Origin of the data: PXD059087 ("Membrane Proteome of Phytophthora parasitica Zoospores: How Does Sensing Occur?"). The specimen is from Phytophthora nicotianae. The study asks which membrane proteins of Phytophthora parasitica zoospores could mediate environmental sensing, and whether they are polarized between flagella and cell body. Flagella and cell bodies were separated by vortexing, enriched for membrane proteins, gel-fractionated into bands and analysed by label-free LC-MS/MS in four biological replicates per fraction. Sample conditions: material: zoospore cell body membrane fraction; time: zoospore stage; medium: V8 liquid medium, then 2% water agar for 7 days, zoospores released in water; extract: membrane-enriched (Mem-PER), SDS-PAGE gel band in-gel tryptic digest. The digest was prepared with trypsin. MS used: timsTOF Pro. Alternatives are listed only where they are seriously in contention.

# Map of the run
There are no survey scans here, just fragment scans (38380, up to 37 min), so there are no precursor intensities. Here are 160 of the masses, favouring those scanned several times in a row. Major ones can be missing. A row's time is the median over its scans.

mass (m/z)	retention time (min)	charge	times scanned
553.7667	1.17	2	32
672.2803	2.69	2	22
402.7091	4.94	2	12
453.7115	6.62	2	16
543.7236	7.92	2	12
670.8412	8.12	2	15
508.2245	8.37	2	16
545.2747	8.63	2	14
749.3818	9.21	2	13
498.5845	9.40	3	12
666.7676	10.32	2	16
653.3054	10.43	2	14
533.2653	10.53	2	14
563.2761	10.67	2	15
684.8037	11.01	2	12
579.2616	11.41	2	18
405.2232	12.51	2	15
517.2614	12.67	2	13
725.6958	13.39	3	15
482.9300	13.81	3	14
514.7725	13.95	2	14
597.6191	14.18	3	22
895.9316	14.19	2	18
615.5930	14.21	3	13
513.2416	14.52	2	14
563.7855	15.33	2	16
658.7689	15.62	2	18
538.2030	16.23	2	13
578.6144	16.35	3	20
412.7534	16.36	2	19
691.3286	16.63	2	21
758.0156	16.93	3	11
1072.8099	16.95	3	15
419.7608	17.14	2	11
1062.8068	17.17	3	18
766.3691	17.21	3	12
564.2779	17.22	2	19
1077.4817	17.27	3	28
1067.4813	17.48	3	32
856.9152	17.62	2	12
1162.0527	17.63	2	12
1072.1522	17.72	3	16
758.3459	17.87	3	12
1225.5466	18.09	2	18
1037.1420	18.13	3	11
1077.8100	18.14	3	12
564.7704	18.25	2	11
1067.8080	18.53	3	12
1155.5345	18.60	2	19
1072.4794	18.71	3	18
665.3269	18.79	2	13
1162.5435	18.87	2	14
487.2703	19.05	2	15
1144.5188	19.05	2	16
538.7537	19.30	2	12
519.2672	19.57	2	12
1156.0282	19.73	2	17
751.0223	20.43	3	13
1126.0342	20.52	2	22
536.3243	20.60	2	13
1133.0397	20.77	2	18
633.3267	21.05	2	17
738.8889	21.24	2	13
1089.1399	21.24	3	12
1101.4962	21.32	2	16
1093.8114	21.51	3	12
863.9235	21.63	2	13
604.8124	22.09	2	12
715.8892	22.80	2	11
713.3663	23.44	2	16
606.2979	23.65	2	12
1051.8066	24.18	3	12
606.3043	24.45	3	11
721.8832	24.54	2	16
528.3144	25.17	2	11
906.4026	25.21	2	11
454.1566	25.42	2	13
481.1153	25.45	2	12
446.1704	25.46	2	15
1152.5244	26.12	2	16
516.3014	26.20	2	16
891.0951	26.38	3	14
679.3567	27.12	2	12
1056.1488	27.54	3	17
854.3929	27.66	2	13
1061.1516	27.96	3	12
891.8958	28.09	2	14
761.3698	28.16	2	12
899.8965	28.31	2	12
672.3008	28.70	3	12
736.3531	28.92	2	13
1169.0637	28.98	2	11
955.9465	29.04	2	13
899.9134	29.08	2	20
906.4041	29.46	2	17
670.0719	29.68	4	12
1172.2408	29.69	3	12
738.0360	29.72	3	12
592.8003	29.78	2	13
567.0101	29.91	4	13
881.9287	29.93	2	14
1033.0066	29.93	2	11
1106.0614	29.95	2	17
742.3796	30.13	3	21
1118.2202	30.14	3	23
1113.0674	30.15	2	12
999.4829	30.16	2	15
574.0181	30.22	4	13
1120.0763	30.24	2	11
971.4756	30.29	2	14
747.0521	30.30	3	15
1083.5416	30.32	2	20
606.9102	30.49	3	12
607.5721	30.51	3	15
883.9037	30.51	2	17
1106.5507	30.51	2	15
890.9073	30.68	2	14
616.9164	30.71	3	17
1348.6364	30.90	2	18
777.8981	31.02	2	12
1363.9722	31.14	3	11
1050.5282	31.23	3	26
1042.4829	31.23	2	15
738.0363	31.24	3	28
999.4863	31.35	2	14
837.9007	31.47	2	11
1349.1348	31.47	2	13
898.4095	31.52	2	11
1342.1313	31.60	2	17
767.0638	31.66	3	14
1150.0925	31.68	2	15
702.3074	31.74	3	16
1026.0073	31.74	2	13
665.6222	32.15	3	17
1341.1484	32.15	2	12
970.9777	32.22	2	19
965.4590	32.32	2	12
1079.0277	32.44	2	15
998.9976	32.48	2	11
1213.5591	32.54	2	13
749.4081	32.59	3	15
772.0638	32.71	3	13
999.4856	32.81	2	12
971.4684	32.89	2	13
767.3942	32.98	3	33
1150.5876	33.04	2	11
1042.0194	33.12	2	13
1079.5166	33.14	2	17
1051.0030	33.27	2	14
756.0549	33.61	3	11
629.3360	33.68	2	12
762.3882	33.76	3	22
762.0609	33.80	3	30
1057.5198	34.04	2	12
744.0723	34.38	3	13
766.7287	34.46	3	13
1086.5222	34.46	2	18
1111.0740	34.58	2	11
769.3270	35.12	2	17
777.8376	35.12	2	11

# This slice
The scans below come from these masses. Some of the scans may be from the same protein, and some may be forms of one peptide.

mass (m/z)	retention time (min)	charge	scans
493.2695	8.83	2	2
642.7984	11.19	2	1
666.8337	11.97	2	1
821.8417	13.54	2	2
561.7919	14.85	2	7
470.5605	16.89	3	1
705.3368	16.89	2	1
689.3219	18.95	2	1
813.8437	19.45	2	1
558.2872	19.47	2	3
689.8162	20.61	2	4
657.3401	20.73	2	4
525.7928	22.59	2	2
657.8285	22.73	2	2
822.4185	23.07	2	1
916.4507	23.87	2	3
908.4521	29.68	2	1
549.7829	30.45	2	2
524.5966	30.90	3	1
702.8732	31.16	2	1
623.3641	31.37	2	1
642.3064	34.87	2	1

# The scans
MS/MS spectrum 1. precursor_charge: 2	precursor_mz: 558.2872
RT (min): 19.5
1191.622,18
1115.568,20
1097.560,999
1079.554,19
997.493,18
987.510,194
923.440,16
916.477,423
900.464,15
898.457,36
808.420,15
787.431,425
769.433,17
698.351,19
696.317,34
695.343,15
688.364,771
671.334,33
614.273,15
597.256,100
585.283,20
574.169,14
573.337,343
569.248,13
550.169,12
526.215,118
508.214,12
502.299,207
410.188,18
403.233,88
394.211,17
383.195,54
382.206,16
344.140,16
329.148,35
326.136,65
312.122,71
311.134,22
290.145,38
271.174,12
Shortlist:
1) QAEVDAVLDR	99%
Source protein: Uncharacterized protein (L917_07008, W2LCP9)
Peak assignments: 290.145 = y2; 311.134 = b3-H2O; 312.122 = b3-NH3; 329.148 = b3; 403.233 = y3; 502.299 = y4; 526.215 = b5-NH3; 573.337 = y5; 597.256 = b6-NH3; 614.273 = b6; 671.334 = y6-NH3; 688.364 = y6; 695.343 = b7-H2O; 696.317 = b7-NH3; 769.433 = y7-H2O; 787.431 = y7; 808.420 = b8-H2O; 898.457 = y8-H2O; 916.477 = y8; 923.440 = b9-H2O; 987.510 = y9; 1115.568 = precursor

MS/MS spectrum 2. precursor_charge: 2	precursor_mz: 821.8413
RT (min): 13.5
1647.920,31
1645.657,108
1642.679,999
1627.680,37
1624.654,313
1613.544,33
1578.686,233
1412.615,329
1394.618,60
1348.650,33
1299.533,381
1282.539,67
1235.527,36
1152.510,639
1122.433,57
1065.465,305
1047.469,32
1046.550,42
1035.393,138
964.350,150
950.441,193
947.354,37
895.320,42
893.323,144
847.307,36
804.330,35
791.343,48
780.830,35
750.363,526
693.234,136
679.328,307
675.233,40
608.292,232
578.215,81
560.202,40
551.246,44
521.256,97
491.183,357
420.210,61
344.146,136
Shortlist:
1) DDLM(ox)SDEAAASTADSK	99%
Source protein: Uncharacterized protein (L917_07008, W2LCP9)
Peak assignments: 344.146 = b3; 420.210 = y4; 491.183 = b4; 521.256 = y5; 560.202 = b5-H2O; 578.215 = b5; 608.292 = y6; 675.233 = b6-H2O; 679.328 = y7; 693.234 = b6; 750.363 = y8; 893.323 = b8; 950.441 = y10; 964.350 = b9; 1035.393 = b10; 1047.469 = y11-H2O; 1065.465 = y11; 1122.433 = b11; 1152.510 = y12; 1299.533 = y13; 1394.618 = y14-H2O; 1412.615 = y14; 1642.679 = precursor

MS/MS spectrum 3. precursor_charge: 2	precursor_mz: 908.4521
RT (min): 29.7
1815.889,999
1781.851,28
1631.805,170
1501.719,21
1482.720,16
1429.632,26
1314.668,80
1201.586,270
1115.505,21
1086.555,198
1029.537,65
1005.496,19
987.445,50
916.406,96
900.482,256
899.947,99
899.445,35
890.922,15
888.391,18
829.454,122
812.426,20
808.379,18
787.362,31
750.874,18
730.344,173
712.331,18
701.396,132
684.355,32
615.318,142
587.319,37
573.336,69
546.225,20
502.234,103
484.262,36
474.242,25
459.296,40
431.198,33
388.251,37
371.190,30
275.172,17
Shortlist:
1) ALMDALDGEAQQNALQK	99%
Source protein: Uncharacterized protein (L917_07008, W2LCP9)
Peak assignments: 275.172 = y2; 388.251 = y3; 431.198 = b4; 459.296 = y4; 474.242 = a5; 502.234 = b5; 573.336 = y5; 587.319 = a6; 615.318 = b6; 701.396 = y6; 712.331 = b7-H2O; 730.344 = b7; 750.874 = y14++; 787.362 = b8; 812.426 = y7-NH3; 829.454 = y7; 899.445 = precursor-H2O++; 899.947 = precursor-NH3++; 900.482 = y8; 916.406 = b9; 987.445 = b10; 1029.537 = y9; 1086.555 = y10; 1115.505 = b11; 1201.586 = y11; 1314.668 = y12; 1482.720 = y14-H2O; 1815.889 = precursor

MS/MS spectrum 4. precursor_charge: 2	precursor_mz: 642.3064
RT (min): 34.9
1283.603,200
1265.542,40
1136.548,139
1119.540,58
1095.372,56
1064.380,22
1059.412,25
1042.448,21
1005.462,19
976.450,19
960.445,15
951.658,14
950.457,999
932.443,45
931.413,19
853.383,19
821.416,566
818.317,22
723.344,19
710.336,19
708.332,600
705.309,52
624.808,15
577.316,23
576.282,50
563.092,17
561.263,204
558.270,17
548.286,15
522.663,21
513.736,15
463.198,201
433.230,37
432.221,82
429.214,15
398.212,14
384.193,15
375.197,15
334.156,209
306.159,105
Shortlist:
1) FWELFEGEAR	99%
Source protein: Uncharacterized protein (L917_07008, W2LCP9)
Peak assignments: 306.159 = a2; 334.156 = b2; 375.197 = y3; 429.214 = int. WEL; 432.221 = y4; 463.198 = b3; 548.286 = a4; 558.270 = b4-H2O; 561.263 = y5; 576.282 = b4; 708.332 = y6; 723.344 = b5; 821.416 = y7; 932.443 = y8-H2O; 950.457 = y8; 1136.548 = y9; 1283.603 = precursor

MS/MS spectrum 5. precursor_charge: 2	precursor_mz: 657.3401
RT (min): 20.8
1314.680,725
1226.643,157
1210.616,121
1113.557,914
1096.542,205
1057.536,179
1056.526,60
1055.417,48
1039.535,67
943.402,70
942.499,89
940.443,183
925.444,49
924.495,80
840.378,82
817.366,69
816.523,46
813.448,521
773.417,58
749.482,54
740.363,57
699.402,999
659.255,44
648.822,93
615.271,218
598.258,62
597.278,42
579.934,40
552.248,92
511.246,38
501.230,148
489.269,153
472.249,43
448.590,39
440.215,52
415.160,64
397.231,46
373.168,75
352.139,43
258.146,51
Shortlist:
1) SLGDQNPLDVQK	99%
Source protein: Uncharacterized protein (L917_07008, W2LCP9)
Peak assignments: 258.146 = b3; 373.168 = b4; 415.160 = int. GDQN; 440.215 = int. NPLD; 472.249 = y4-NH3; 489.269 = y4; 501.230 = b5; 598.258 = b6-NH3; 615.271 = b6; 648.822 = precursor-NH3++; 699.402 = y6; 813.448 = y7; 924.495 = y8-NH3; 940.443 = b9; 1056.526 = y9; 1096.542 = y10-NH3; 1113.557 = y10; 1226.643 = y11

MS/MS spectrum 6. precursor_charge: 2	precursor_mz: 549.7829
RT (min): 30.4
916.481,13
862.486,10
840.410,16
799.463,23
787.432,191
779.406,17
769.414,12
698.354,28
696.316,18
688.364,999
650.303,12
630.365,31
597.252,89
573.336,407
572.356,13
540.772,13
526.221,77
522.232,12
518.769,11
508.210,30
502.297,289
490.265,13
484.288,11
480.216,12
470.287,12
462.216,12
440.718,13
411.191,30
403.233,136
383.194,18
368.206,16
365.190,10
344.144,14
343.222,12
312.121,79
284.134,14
Against scan 1, the neutral mass is about 17.01 Da lighter. The peaks in common include scan 1's y3, y4, y5, y6, y7 and y8. Shifted by that mass: that scan's b6 to 597.252.
Shortlist:
1) (pyro)-QAEVDAVLDR	90%
Source protein: Uncharacterized protein (L917_07008, W2LCP9)
Peak assignments: 312.121 = b3; 344.144 = int. EVD; 383.194 = a4; 403.233 = y3; 411.191 = b4; 484.288 = y4-H2O; 502.297 = y4; 508.210 = b5-H2O; 526.221 = b5; 540.772 = precursor-H2O++; 573.336 = y5; 597.252 = b6; 688.364 = y6; 696.316 = b7; 769.414 = y7-H2O; 787.432 = y7; 916.481 = y8

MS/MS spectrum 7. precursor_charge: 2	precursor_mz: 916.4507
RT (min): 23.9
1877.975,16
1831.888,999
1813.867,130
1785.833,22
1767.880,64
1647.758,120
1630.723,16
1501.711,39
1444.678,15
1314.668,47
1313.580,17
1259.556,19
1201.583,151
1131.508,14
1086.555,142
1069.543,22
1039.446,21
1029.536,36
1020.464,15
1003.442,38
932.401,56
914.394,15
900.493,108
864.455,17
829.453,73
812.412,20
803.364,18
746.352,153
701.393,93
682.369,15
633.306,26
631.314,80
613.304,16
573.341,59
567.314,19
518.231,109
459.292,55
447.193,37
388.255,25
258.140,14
Relative to scan 3, the neutral mass is about 16.00 Da heavier. Shared peaks include that scan's y5, y6, y7, y8, y9, y10, y11 and y12. Moved by the same mass: that scan's b4 to 447.193, b5 to 518.231, b6 to 631.314, b7 to 746.352, b8 to 803.364.
Shortlist:
1) ALM(ox)DALDGEAQQNALQK	99%
Source protein: Uncharacterized protein (L917_07008, W2LCP9)
Peak assignments: 258.140 = y2-NH3; 388.255 = y3; 447.193 = b4; 459.292 = y4; 518.231 = b5; 567.314 = b6-CH4SO; 573.341 = y5; 613.304 = b6-H2O; 631.314 = b6; 701.393 = y6; 746.352 = b7; 803.364 = b8; 829.453 = y7; 900.493 = y8; 914.394 = b9-H2O; 932.401 = b9; 1003.442 = b10; 1029.536 = y9; 1069.543 = y10-NH3; 1086.555 = y10; 1131.508 = b11; 1201.583 = y11; 1259.556 = b12; 1314.668 = y12; 1630.723 = y15-NH3; 1647.758 = y15; 1831.888 = precursor

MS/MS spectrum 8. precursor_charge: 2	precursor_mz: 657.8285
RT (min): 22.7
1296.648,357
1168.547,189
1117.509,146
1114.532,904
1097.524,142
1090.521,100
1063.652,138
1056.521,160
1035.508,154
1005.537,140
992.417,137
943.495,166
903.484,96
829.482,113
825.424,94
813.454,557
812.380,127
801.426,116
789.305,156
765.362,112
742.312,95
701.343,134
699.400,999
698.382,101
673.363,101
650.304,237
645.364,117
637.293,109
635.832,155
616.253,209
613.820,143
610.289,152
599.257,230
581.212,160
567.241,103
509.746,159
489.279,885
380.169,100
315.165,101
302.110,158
Compared with scan 5, this peptide measures about 0.98 Da heavier. Recurring here: scan 5's y6. Moved by the same mass: scan 5's b6 to 616.253, y10 to 1114.532.
Shortlist:
1) SLGDQ(deam)NPLDVQK	50%
Source protein: Uncharacterized protein (L917_07008, W2LCP9), if the peptide is right
Peak assignments: 616.253 = b6; 699.400 = y6; 1114.532 = y10; 1168.547 = b11

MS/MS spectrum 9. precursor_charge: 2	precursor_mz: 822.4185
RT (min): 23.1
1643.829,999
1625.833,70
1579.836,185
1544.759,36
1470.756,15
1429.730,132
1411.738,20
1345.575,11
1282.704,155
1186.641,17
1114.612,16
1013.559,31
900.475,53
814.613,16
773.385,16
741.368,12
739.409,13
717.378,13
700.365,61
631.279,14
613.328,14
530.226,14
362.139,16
Shortlist:
1) VDM(ox)PATLSIHLESSK	99%
Source protein: Uncharacterized protein (L917_07008, W2LCP9)
Peak assignments: 362.139 = b3; 530.226 = b5; 631.279 = b6; 700.365 = y6; 900.475 = y8; 1013.559 = y9; 1114.612 = y10; 1282.704 = y12; 1411.738 = y13-H2O; 1429.730 = y13; 1544.759 = y14; 1643.829 = precursor

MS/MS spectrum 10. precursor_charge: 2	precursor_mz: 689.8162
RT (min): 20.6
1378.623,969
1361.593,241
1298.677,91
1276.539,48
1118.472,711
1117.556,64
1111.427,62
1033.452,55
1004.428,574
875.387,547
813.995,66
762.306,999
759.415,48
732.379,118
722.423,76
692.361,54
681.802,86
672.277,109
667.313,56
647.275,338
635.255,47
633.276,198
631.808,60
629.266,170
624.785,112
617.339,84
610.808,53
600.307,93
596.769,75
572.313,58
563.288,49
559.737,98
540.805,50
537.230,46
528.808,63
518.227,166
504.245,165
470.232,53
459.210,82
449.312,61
Shortlist:
1) LFNEIDEN(deam)GNGR	65%
2) LFNEIDENGN(deam)GR	30%
Too few site-determining ions to place the modification firmly.
Source protein: Uncharacterized protein (L917_07008, W2LCP9)
Peak assignments (top candidate): 504.245 = b4; 518.227 = y5; 559.737 = y10++; 600.307 = b5-NH3; 617.339 = b5; 629.266 = y6-H2O; 633.276 = y11++; 647.275 = y6; 762.306 = y7; 875.387 = y8; 1004.428 = y9; 1033.452 = b9; 1118.472 = y10; 1378.623 = precursor

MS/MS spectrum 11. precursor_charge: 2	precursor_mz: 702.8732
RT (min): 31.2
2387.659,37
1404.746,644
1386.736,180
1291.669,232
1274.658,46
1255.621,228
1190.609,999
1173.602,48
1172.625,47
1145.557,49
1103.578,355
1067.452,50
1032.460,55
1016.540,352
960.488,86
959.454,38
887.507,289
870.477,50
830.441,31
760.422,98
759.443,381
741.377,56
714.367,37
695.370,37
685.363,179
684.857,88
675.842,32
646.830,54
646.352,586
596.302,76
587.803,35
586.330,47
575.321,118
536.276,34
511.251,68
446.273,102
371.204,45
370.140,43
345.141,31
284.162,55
Shortlist:
1) ITSSEQLAEWIK	99%
Source protein: Uncharacterized protein (L917_07008, W2LCP9)
Peak assignments: 284.162 = b3-H2O; 345.141 = int. SEQ; 446.273 = y3; 575.321 = y4; 646.352 = y5; 741.377 = b7-H2O; 759.443 = y6; 830.441 = b8; 870.477 = y7-NH3; 887.507 = y7; 959.454 = b9; 1016.540 = y8; 1103.578 = y9; 1145.557 = b10; 1173.602 = y10-NH3; 1190.609 = y10; 1291.669 = y11; 1404.746 = precursor

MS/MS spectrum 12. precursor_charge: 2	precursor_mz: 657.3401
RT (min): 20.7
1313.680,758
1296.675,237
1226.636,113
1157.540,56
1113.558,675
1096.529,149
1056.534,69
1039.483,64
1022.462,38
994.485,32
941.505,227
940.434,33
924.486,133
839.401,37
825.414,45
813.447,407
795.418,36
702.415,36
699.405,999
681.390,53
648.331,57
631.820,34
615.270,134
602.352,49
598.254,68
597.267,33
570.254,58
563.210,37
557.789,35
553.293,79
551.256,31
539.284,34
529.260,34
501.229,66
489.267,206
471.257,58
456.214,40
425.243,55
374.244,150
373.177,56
The same precursor as scan 5 and at about the same time. Shared peaks include that scan's b6, b9, y4, y6, y7, y9, y10 and y11.
Shortlist:
1) SLGDQNPLDVQK	99%
Source protein: Uncharacterized protein (L917_07008, W2LCP9)
Peak assignments: 373.177 = b4; 374.244 = y3; 425.243 = int. PLDV; 471.257 = y8++; 489.267 = y4; 501.229 = b5; 597.267 = b6-H2O; 598.254 = b6-NH3; 602.352 = y5; 615.270 = b6; 648.331 = precursor-H2O++; 681.390 = y6-H2O; 699.405 = y6; 813.447 = y7; 825.414 = b8; 924.486 = y8-NH3; 940.434 = b9; 941.505 = y8; 1056.534 = y9; 1096.529 = y10-NH3; 1113.558 = y10; 1226.636 = y11; 1313.680 = precursor

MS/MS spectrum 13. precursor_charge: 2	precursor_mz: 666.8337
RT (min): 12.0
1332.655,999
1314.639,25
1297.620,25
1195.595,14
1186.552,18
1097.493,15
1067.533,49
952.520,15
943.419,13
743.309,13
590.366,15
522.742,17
Shortlist:
1) HQDSFQSITAAK	90%
Source protein: Uncharacterized protein (L917_07008, W2LCP9)
Peak assignments: 522.742 = b9++; 743.309 = b6; 943.419 = b8; 952.520 = y9; 1067.533 = y10; 1097.493 = b10-H2O; 1186.552 = b11; 1195.595 = y11; 1332.655 = precursor

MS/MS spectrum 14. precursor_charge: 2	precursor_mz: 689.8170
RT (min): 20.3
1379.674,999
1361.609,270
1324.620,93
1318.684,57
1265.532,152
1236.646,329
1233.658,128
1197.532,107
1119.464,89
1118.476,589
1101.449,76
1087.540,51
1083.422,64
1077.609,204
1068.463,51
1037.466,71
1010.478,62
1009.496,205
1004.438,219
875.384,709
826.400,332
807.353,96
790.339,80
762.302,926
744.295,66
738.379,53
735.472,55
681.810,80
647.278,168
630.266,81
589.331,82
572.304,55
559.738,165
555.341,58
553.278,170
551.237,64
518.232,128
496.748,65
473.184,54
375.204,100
Shortlist:
1) LFNEIDEN(deam)GNGR	50%
2) LFNEIDENGN(deam)GR	40%
Too few site-determining ions to place the modification firmly.
Source protein: Uncharacterized protein (L917_07008, W2LCP9)
Peak assignments (top candidate): 375.204 = b3; 518.232 = y5; 559.738 = y10++; 647.278 = y6; 744.295 = y7-H2O; 762.302 = y7; 875.384 = y8; 1004.438 = y9; 1101.449 = y10-NH3; 1118.476 = y10; 1265.532 = y11

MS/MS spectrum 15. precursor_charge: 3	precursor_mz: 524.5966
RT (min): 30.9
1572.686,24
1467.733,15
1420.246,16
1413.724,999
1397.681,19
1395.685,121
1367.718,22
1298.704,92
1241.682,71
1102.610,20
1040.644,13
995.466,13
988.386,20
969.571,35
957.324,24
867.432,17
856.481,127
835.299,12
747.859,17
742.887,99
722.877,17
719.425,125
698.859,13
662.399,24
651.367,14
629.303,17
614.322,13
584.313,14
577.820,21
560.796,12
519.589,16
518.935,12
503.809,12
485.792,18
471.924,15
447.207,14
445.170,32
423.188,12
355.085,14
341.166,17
Shortlist:
1) SAN(deam)GSNALHGFLNLR	85%
Source protein: Uncharacterized protein (L917_07008, W2LCP9)
Peak assignments: 518.935 = precursor-NH3+++; 577.820 = y10++; 662.399 = y5; 698.859 = y13-NH3++; 719.425 = y6; 742.887 = y14++; 856.481 = y7; 969.571 = y8; 1241.682 = y11; 1298.704 = y12; 1397.681 = b14; 1413.724 = y13; 1467.733 = y14-NH3

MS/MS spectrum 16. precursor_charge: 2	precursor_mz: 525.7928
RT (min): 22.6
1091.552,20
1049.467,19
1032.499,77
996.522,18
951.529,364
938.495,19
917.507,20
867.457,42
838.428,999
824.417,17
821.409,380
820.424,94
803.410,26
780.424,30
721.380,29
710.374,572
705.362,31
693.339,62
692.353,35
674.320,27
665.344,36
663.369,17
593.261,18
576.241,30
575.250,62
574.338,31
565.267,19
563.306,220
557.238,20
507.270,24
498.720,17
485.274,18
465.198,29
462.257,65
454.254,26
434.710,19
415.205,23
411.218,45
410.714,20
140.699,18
Shortlist:
1) VLQFTTDVK	99%
Source protein: Uncharacterized protein (L917_07008, W2LCP9)
Peak assignments: 410.714 = y7-H2O++; 462.257 = y4; 465.198 = int. FTTD; 563.306 = y5; 710.374 = y6; 820.424 = y7-H2O; 821.409 = y7-NH3; 838.428 = y7

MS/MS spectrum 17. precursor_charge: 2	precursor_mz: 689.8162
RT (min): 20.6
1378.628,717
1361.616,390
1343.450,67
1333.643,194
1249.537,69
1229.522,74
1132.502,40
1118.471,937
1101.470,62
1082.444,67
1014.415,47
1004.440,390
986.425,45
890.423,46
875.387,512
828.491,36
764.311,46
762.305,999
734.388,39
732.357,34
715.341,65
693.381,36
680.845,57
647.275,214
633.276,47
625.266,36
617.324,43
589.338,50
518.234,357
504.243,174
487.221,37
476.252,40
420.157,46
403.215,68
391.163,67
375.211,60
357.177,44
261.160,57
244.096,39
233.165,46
Shortlist:
1) LFNEIDEN(deam)GNGR	45%
2) LFNEIDENGN(deam)GR	45%
Too few site-determining ions to place the modification firmly.
Source protein: Uncharacterized protein (L917_07008, W2LCP9)
Peak assignments (top candidate): 233.165 = a2; 261.160 = b2; 357.177 = int. NEI; 391.163 = int. FNE; 476.252 = a4; 487.221 = b4-NH3; 504.243 = b4; 518.234 = y5; 589.338 = a5; 617.324 = b5; 633.276 = y11++; 647.275 = y6; 715.341 = b6-NH3; 732.357 = b6; 762.305 = y7; 875.387 = y8; 986.425 = y9-H2O; 1004.440 = y9; 1118.471 = y10; 1378.628 = precursor

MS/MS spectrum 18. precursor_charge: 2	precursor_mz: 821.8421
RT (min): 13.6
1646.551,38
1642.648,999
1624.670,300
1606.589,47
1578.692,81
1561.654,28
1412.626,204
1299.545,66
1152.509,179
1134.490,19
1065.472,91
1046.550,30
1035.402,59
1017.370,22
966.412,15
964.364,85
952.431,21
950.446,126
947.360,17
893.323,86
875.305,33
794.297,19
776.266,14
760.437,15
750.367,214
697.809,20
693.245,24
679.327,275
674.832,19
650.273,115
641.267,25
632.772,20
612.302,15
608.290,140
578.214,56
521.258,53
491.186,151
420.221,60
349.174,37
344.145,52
The same precursor as scan 2 and at about the same time. The peaks in common include scan 2's y6, y7, y8, y10, y11, y12, y13 and y14.
Shortlist:
1) DDLM(ox)SDEAAASTADSK	99%
Source protein: Uncharacterized protein (L917_07008, W2LCP9)
Peak assignments: 344.145 = b3; 349.174 = y3; 491.186 = b4; 521.258 = y5; 578.214 = b5; 608.290 = y6; 641.267 = y13-H2O++; 650.273 = y13++; 679.327 = y7; 693.245 = b6; 697.809 = y14-H2O++; 750.367 = y8; 875.305 = b8-H2O; 893.323 = b8; 950.446 = y10; 964.364 = b9; 1035.402 = b10; 1065.472 = y11; 1134.490 = y12-H2O; 1152.509 = y12; 1299.545 = y13; 1412.626 = y14

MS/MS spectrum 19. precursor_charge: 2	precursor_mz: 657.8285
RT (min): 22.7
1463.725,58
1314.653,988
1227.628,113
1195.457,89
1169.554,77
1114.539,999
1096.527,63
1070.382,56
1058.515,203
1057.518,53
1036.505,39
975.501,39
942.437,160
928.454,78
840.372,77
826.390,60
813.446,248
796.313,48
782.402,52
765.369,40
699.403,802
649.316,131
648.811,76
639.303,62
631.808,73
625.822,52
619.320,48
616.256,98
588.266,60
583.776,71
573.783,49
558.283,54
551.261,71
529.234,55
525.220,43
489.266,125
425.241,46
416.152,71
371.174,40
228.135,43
Relative to scan 5, this peptide measures about 0.98 Da heavier. Shared peaks include scan 5's y4, y6 and y7. Shifted by that mass: scan 5's b6 to 616.256, y9 to 1057.518, y10 to 1114.539, y11 to 1227.628.
Shortlist:
1) SLGDQ(deam)NPLDVQK	95%
Source protein: Uncharacterized protein (L917_07008, W2LCP9)
Peak assignments: 228.135 = int. VQ; 425.241 = int. PLDV; 489.266 = y4; 588.266 = a6; 616.256 = b6; 649.316 = precursor-NH3++; 699.403 = y6; 813.446 = y7; 826.390 = b8; 1057.518 = y9; 1096.527 = y10-H2O; 1114.539 = y10; 1227.628 = y11; 1314.653 = precursor

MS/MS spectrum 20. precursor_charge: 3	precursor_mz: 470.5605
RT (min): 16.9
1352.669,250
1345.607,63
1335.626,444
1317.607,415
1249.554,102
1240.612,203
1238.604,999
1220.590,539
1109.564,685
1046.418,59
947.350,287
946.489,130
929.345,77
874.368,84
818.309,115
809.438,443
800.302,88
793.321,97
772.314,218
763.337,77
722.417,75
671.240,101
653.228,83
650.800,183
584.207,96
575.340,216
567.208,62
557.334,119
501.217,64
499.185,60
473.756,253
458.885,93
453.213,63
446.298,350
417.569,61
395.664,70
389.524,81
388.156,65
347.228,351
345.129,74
Shortlist:
1) GNEYHSFEVISK	99%
Source protein: Uncharacterized protein (L917_07008, W2LCP9)
Peak assignments: 347.228 = y3; 446.298 = y4; 473.756 = y8++; 557.334 = y5-H2O; 575.340 = y5; 584.207 = b5-NH3; 671.240 = b6-NH3; 722.417 = y6; 809.438 = y7; 818.309 = b7-NH3; 946.489 = y8; 947.350 = b8-NH3; 1046.418 = b9-NH3; 1109.564 = y9; 1220.590 = y10-H2O; 1238.604 = y10; 1335.626 = y11-NH3; 1352.669 = y11

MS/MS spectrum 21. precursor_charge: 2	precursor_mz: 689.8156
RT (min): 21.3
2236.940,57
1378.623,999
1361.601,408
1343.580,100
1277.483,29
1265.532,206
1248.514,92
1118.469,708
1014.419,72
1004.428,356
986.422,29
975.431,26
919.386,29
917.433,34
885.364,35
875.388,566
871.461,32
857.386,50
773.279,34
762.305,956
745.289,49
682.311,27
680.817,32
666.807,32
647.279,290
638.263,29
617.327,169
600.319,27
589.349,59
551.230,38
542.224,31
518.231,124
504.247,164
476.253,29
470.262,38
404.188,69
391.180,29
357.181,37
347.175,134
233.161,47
Shortlist:
1) LFNEIDENGN(deam)GR	90%
Source protein: Uncharacterized protein (L917_07008, W2LCP9)
Peak assignments: 233.161 = a2; 404.188 = y4; 476.253 = a4; 504.247 = b4; 518.231 = y5; 551.230 = y10-NH3++; 617.327 = b5; 647.279 = y6; 680.817 = precursor-H2O++; 745.289 = y7-NH3; 762.305 = y7; 857.386 = y8-H2O; 875.388 = y8; 975.431 = b8; 986.422 = y9-H2O; 1004.428 = y9; 1118.469 = y10; 1248.514 = y11-NH3; 1265.532 = y11; 1378.623 = precursor

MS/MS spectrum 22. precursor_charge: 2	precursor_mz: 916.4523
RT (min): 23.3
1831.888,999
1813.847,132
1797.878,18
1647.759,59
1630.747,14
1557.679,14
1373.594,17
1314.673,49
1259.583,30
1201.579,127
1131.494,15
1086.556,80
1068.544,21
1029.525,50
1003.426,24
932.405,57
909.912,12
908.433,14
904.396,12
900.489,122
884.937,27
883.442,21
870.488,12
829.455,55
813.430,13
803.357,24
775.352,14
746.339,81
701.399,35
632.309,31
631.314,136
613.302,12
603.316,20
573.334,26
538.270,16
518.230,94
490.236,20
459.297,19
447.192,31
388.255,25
Same precursor as scan 7. The peaks in common include that scan's y6, y7, y8, y9, y10, y11, y12 and y15.
Shortlist:
1) ALM(ox)DALDGEAQQNALQK	99%
Source protein: Uncharacterized protein (L917_07008, W2LCP9)
Peak assignments: 388.255 = y3; 447.192 = b4; 459.297 = y4; 490.236 = a5; 518.230 = b5; 573.334 = y5; 603.316 = a6; 613.302 = b6-H2O; 631.314 = b6; 701.399 = y6; 746.339 = b7; 803.357 = b8; 829.455 = y7; 900.489 = y8; 932.405 = b9; 1003.426 = b10; 1029.525 = y9; 1068.544 = y10-H2O; 1086.556 = y10; 1131.494 = b11; 1201.579 = y11; 1314.673 = y12; 1373.594 = b13; 1630.747 = y15-NH3; 1647.759 = y15; 1831.888 = precursor

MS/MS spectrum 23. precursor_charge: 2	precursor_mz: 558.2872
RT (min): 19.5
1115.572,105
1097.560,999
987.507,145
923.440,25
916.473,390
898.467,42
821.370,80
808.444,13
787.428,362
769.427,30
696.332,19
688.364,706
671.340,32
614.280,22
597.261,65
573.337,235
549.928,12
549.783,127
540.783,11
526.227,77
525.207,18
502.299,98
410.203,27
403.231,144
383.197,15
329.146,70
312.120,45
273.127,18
Same precursor as scan 1 and at about the same time. The peaks in common include scan 1's b6, y3, y4, y5, y6, y7, y8 and y9.
Shortlist:
1) QAEVDAVLDR	99%
Source protein: Uncharacterized protein (L917_07008, W2LCP9)
Peak assignments: 312.120 = b3-NH3; 329.146 = b3; 403.231 = y3; 410.203 = b4-H2O; 502.299 = y4; 573.337 = y5; 614.280 = b6; 671.340 = y6-NH3; 688.364 = y6; 769.427 = y7-H2O; 787.428 = y7; 898.467 = y8-H2O; 916.473 = y8; 923.440 = b9-H2O; 987.507 = y9; 1115.572 = precursor

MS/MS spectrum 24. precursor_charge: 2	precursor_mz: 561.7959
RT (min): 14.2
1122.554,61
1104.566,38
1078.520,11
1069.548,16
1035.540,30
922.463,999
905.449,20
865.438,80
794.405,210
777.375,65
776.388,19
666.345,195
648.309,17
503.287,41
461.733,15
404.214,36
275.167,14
Shortlist:
1) SIGAQYVEGAK	99%
Source protein: Uncharacterized protein (L917_07008, W2LCP9)
Peak assignments: 275.167 = y3; 404.214 = y4; 461.733 = y9++; 503.287 = y5; 666.345 = y6; 776.388 = y7-H2O; 777.375 = y7-NH3; 794.405 = y7; 865.438 = y8; 905.449 = b9; 922.463 = y9; 1035.540 = y10

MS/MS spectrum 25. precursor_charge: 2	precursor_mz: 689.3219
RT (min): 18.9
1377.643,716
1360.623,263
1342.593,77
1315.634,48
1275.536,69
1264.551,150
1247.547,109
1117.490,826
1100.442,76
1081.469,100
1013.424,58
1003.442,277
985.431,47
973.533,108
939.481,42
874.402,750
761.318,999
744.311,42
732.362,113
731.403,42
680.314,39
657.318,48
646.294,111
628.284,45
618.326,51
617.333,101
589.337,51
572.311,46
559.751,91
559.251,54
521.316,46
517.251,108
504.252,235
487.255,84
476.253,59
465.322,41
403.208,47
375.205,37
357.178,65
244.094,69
Against scan 21, the neutral mass is about 0.99 Da lighter. Shared peaks include scan 21's b4 and b5. Shifted by that mass: that scan's y4 to 403.208, y5 to 517.251, y6 to 646.294, y7 to 761.318, y8 to 874.402.
Shortlist:
1) LFNEIDENGNGR	99%
Source protein: Uncharacterized protein (L917_07008, W2LCP9)
Peak assignments: 244.094 = int. NE; 357.178 = int. NEI; 375.205 = b3; 403.208 = y4; 476.253 = a4; 504.252 = b4; 517.251 = y5; 559.251 = y10++; 589.337 = a5; 617.333 = b5; 628.284 = y6-H2O; 646.294 = y6; 680.314 = precursor-H2O++; 732.362 = b6; 761.318 = y7; 874.402 = y8; 985.431 = y9-H2O; 1003.442 = y9; 1117.490 = y10; 1247.547 = y11-NH3; 1264.551 = y11; 1377.643 = precursor

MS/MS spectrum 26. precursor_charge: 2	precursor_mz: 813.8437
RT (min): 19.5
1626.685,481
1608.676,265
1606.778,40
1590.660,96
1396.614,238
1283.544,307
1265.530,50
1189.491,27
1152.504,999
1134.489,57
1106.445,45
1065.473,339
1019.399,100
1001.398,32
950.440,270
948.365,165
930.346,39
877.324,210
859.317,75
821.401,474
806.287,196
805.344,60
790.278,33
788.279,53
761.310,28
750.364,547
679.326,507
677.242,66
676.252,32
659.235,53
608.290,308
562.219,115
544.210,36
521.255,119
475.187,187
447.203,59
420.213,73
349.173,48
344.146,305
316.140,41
Against scan 2, this peptide measures about 16.00 Da lighter. Shared peaks include scan 2's y4, y5, y6, y7, y8, y10, y11 and y12. Moved by the same mass: scan 2's b4 to 475.187, b5 to 562.219, b6 to 677.242, b8 to 877.324, b9 to 948.365.
Shortlist:
1) DDLMSDEAAASTADSK	99%
Source protein: Uncharacterized protein (L917_07008, W2LCP9)
Peak assignments: 344.146 = b3; 349.173 = y3; 420.213 = y4; 475.187 = b4; 521.255 = y5; 544.210 = b5-H2O; 562.219 = b5; 608.290 = y6; 659.235 = b6-H2O; 677.242 = b6; 679.326 = y7; 750.364 = y8; 788.279 = b7-H2O; 806.287 = b7; 821.401 = y9; 859.317 = b8-H2O; 877.324 = b8; 930.346 = b9-H2O; 948.365 = b9; 950.440 = y10; 1001.398 = b10-H2O; 1019.399 = b10; 1065.473 = y11; 1106.445 = b11; 1134.489 = y12-H2O; 1152.504 = y12; 1265.530 = y13-H2O; 1283.544 = y13; 1396.614 = y14; 1626.685 = precursor

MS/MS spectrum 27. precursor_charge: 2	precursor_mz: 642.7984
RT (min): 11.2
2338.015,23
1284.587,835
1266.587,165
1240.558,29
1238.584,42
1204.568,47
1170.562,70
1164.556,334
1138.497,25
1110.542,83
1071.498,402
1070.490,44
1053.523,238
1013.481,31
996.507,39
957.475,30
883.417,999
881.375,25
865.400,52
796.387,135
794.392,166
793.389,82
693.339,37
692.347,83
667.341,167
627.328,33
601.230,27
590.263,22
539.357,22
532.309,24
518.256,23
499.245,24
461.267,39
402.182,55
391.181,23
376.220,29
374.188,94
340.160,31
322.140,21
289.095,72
Shortlist:
1) C(pam)GGISEYQSAAK	90%
Source protein: Uncharacterized protein (L917_07008, W2LCP9)
Peak assignments: 289.095 = b3; 374.188 = a4; 376.220 = y4; 402.182 = b4; 518.256 = y10-H2O++; 667.341 = y6; 796.387 = y7; 865.400 = y8-H2O; 883.417 = y8; 996.507 = y9; 1053.523 = y10; 1110.542 = y11; 1138.497 = b11; 1284.587 = precursor

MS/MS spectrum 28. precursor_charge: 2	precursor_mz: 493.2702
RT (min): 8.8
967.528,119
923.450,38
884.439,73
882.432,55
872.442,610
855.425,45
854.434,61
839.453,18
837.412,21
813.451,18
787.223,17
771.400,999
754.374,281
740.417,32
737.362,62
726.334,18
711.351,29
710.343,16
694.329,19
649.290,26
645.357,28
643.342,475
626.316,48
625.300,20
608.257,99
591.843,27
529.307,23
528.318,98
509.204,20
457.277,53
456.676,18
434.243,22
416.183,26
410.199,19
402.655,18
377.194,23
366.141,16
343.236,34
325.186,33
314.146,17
Shortlist:
1) LTQDANPVK	99%
Source protein: Uncharacterized protein (L917_07008, W2LCP9)
Peak assignments: 325.186 = b3-H2O; 343.236 = y3; 377.194 = y7-H2O++; 457.277 = y4; 528.318 = y5; 625.300 = b6-H2O; 626.316 = y6-NH3; 643.342 = y6; 754.374 = y7-NH3; 771.400 = y7; 854.434 = y8-H2O; 855.425 = y8-NH3; 872.442 = y8

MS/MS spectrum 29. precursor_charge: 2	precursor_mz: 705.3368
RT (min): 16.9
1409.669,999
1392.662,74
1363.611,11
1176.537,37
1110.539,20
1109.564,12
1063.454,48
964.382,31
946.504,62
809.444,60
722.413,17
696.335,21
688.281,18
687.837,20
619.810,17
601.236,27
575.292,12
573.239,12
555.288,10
Same neutral mass as scan 20, in a different charge state and at about the same time. Recurring here: that scan's y6, y7, y8 and y9.
Shortlist:
1) GNEYHSFEVISK	99%
Source protein: Uncharacterized protein (L917_07008, W2LCP9)
Peak assignments: 555.288 = y9++; 601.236 = b5; 619.810 = y10++; 696.335 = precursor-H2O++; 722.413 = y6; 809.444 = y7; 946.504 = y8; 964.382 = b8; 1063.454 = b9; 1109.564 = y9; 1176.537 = b10; 1409.669 = precursor

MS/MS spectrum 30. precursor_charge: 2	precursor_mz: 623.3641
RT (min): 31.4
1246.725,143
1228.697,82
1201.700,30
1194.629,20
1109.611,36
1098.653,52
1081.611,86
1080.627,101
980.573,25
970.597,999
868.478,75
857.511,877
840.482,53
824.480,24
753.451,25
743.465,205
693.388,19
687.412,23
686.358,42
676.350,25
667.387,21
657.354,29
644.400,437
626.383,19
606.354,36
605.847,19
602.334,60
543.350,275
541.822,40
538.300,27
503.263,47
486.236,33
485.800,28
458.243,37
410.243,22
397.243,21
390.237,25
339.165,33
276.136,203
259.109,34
Shortlist:
1) FQINVTPSVLK	99%
Source protein: Uncharacterized protein (L917_07008, W2LCP9)
Peak assignments: 259.109 = b2-NH3; 276.136 = b2; 397.243 = int. PSVL; 485.800 = y9++; 486.236 = b4-NH3; 503.263 = b4; 543.350 = y5; 602.334 = b5; 626.383 = y6-H2O; 644.400 = y6; 686.358 = b6-NH3; 743.465 = y7; 840.482 = y8-NH3; 857.511 = y8; 970.597 = y9; 1081.611 = b10-H2O; 1098.653 = y10

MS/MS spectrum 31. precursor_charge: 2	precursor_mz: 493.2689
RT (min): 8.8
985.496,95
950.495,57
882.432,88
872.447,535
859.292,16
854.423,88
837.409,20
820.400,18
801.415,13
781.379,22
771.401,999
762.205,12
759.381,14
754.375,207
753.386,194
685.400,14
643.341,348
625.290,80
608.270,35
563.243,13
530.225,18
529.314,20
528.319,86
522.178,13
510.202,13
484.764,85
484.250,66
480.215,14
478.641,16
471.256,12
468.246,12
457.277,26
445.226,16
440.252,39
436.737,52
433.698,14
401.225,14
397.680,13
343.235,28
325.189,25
The same precursor as scan 28 and at about the same time. The peaks in common include that scan's y3, y4, y5, y6, y7 and y8.
Shortlist:
1) LTQDANPVK	99%
Source protein: Uncharacterized protein (L917_07008, W2LCP9)
Peak assignments: 325.189 = b3-H2O; 343.235 = y3; 440.252 = y4-NH3; 457.277 = y4; 528.319 = y5; 625.290 = b6-H2O; 643.341 = y6; 753.386 = y7-H2O; 754.375 = y7-NH3; 771.401 = y7; 872.447 = y8

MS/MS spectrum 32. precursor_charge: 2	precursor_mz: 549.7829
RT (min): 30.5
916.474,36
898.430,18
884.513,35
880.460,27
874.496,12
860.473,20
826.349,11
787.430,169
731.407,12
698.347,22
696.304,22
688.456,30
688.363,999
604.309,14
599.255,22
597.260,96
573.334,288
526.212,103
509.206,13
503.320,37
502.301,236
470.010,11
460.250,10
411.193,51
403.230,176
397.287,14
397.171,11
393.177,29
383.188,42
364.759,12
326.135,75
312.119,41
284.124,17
Same precursor as scan 6 and at about the same time. Shared peaks include that scan's b5, b6, y3, y4, y5, y6, y7 and y8.
Shortlist:
1) (pyro)-QAEVDAVLDR	90%
Source protein: Uncharacterized protein (L917_07008, W2LCP9)
Peak assignments: 284.124 = a3; 312.119 = b3; 393.177 = b4-H2O; 403.230 = y3; 411.193 = b4; 502.301 = y4; 526.212 = b5; 573.334 = y5; 597.260 = b6; 688.363 = y6; 787.430 = y7; 916.474 = y8

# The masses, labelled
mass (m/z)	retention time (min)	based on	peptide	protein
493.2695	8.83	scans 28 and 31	LTQDANPVK	Uncharacterized protein (W2LCP9)
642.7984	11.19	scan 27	C(pam)GGISEYQSAAK	Uncharacterized protein (W2LCP9)
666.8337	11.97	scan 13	HQDSFQSITAAK	Uncharacterized protein (W2LCP9)
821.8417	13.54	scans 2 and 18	DDLM(ox)SDEAAASTADSK	Uncharacterized protein (W2LCP9)
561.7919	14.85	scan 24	SIGAQYVEGAK	Uncharacterized protein (W2LCP9)
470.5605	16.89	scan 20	GNEYHSFEVISK	Uncharacterized protein (W2LCP9)
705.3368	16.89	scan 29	GNEYHSFEVISK	Uncharacterized protein (W2LCP9)
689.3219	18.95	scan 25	LFNEIDENGNGR	Uncharacterized protein (W2LCP9)
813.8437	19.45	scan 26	DDLMSDEAAASTADSK	Uncharacterized protein (W2LCP9)
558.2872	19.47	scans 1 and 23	QAEVDAVLDR	Uncharacterized protein (W2LCP9)
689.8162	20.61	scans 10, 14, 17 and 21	LFNEIDENGN(deam)GR	Uncharacterized protein (W2LCP9)
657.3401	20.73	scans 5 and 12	SLGDQNPLDVQK	Uncharacterized protein (W2LCP9)
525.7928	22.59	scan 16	VLQFTTDVK	Uncharacterized protein (W2LCP9)
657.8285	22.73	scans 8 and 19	SLGDQ(deam)NPLDVQK	Uncharacterized protein (W2LCP9)
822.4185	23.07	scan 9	VDM(ox)PATLSIHLESSK	Uncharacterized protein (W2LCP9)
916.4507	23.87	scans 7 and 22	ALM(ox)DALDGEAQQNALQK	Uncharacterized protein (W2LCP9)
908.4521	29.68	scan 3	ALMDALDGEAQQNALQK	Uncharacterized protein (W2LCP9)
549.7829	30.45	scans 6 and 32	(pyro)-QAEVDAVLDR	Uncharacterized protein (W2LCP9)
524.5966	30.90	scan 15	SAN(deam)GSNALHGFLNLR	Uncharacterized protein (W2LCP9)
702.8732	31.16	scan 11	ITSSEQLAEWIK	Uncharacterized protein (W2LCP9)
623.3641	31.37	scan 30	FQINVTPSVLK	Uncharacterized protein (W2LCP9)
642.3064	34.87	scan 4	FWELFEGEAR	Uncharacterized protein (W2LCP9)

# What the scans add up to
- Scans 1, 2, 3, 4, 5, 6, 7, 9, 10, 11, 12, 13, 14, 15, 16, 17, 18, 19, 20, 21, 22, 23, 24, 25, 26, 27, 28, 29, 30, 31 and 32: 16 peptides of Uncharacterized protein (L917_07008, W2LCP9). These scans cover residues 747-761, 774-784, 868-877, 881-892, 946-988, 994-1005, 1013-1022, 1027-1038, 1082-1093, 1118-1126, 1128-1136, 1245-1255 and 1259-1287 of its 2873 residues. Scan 8 may belong here too.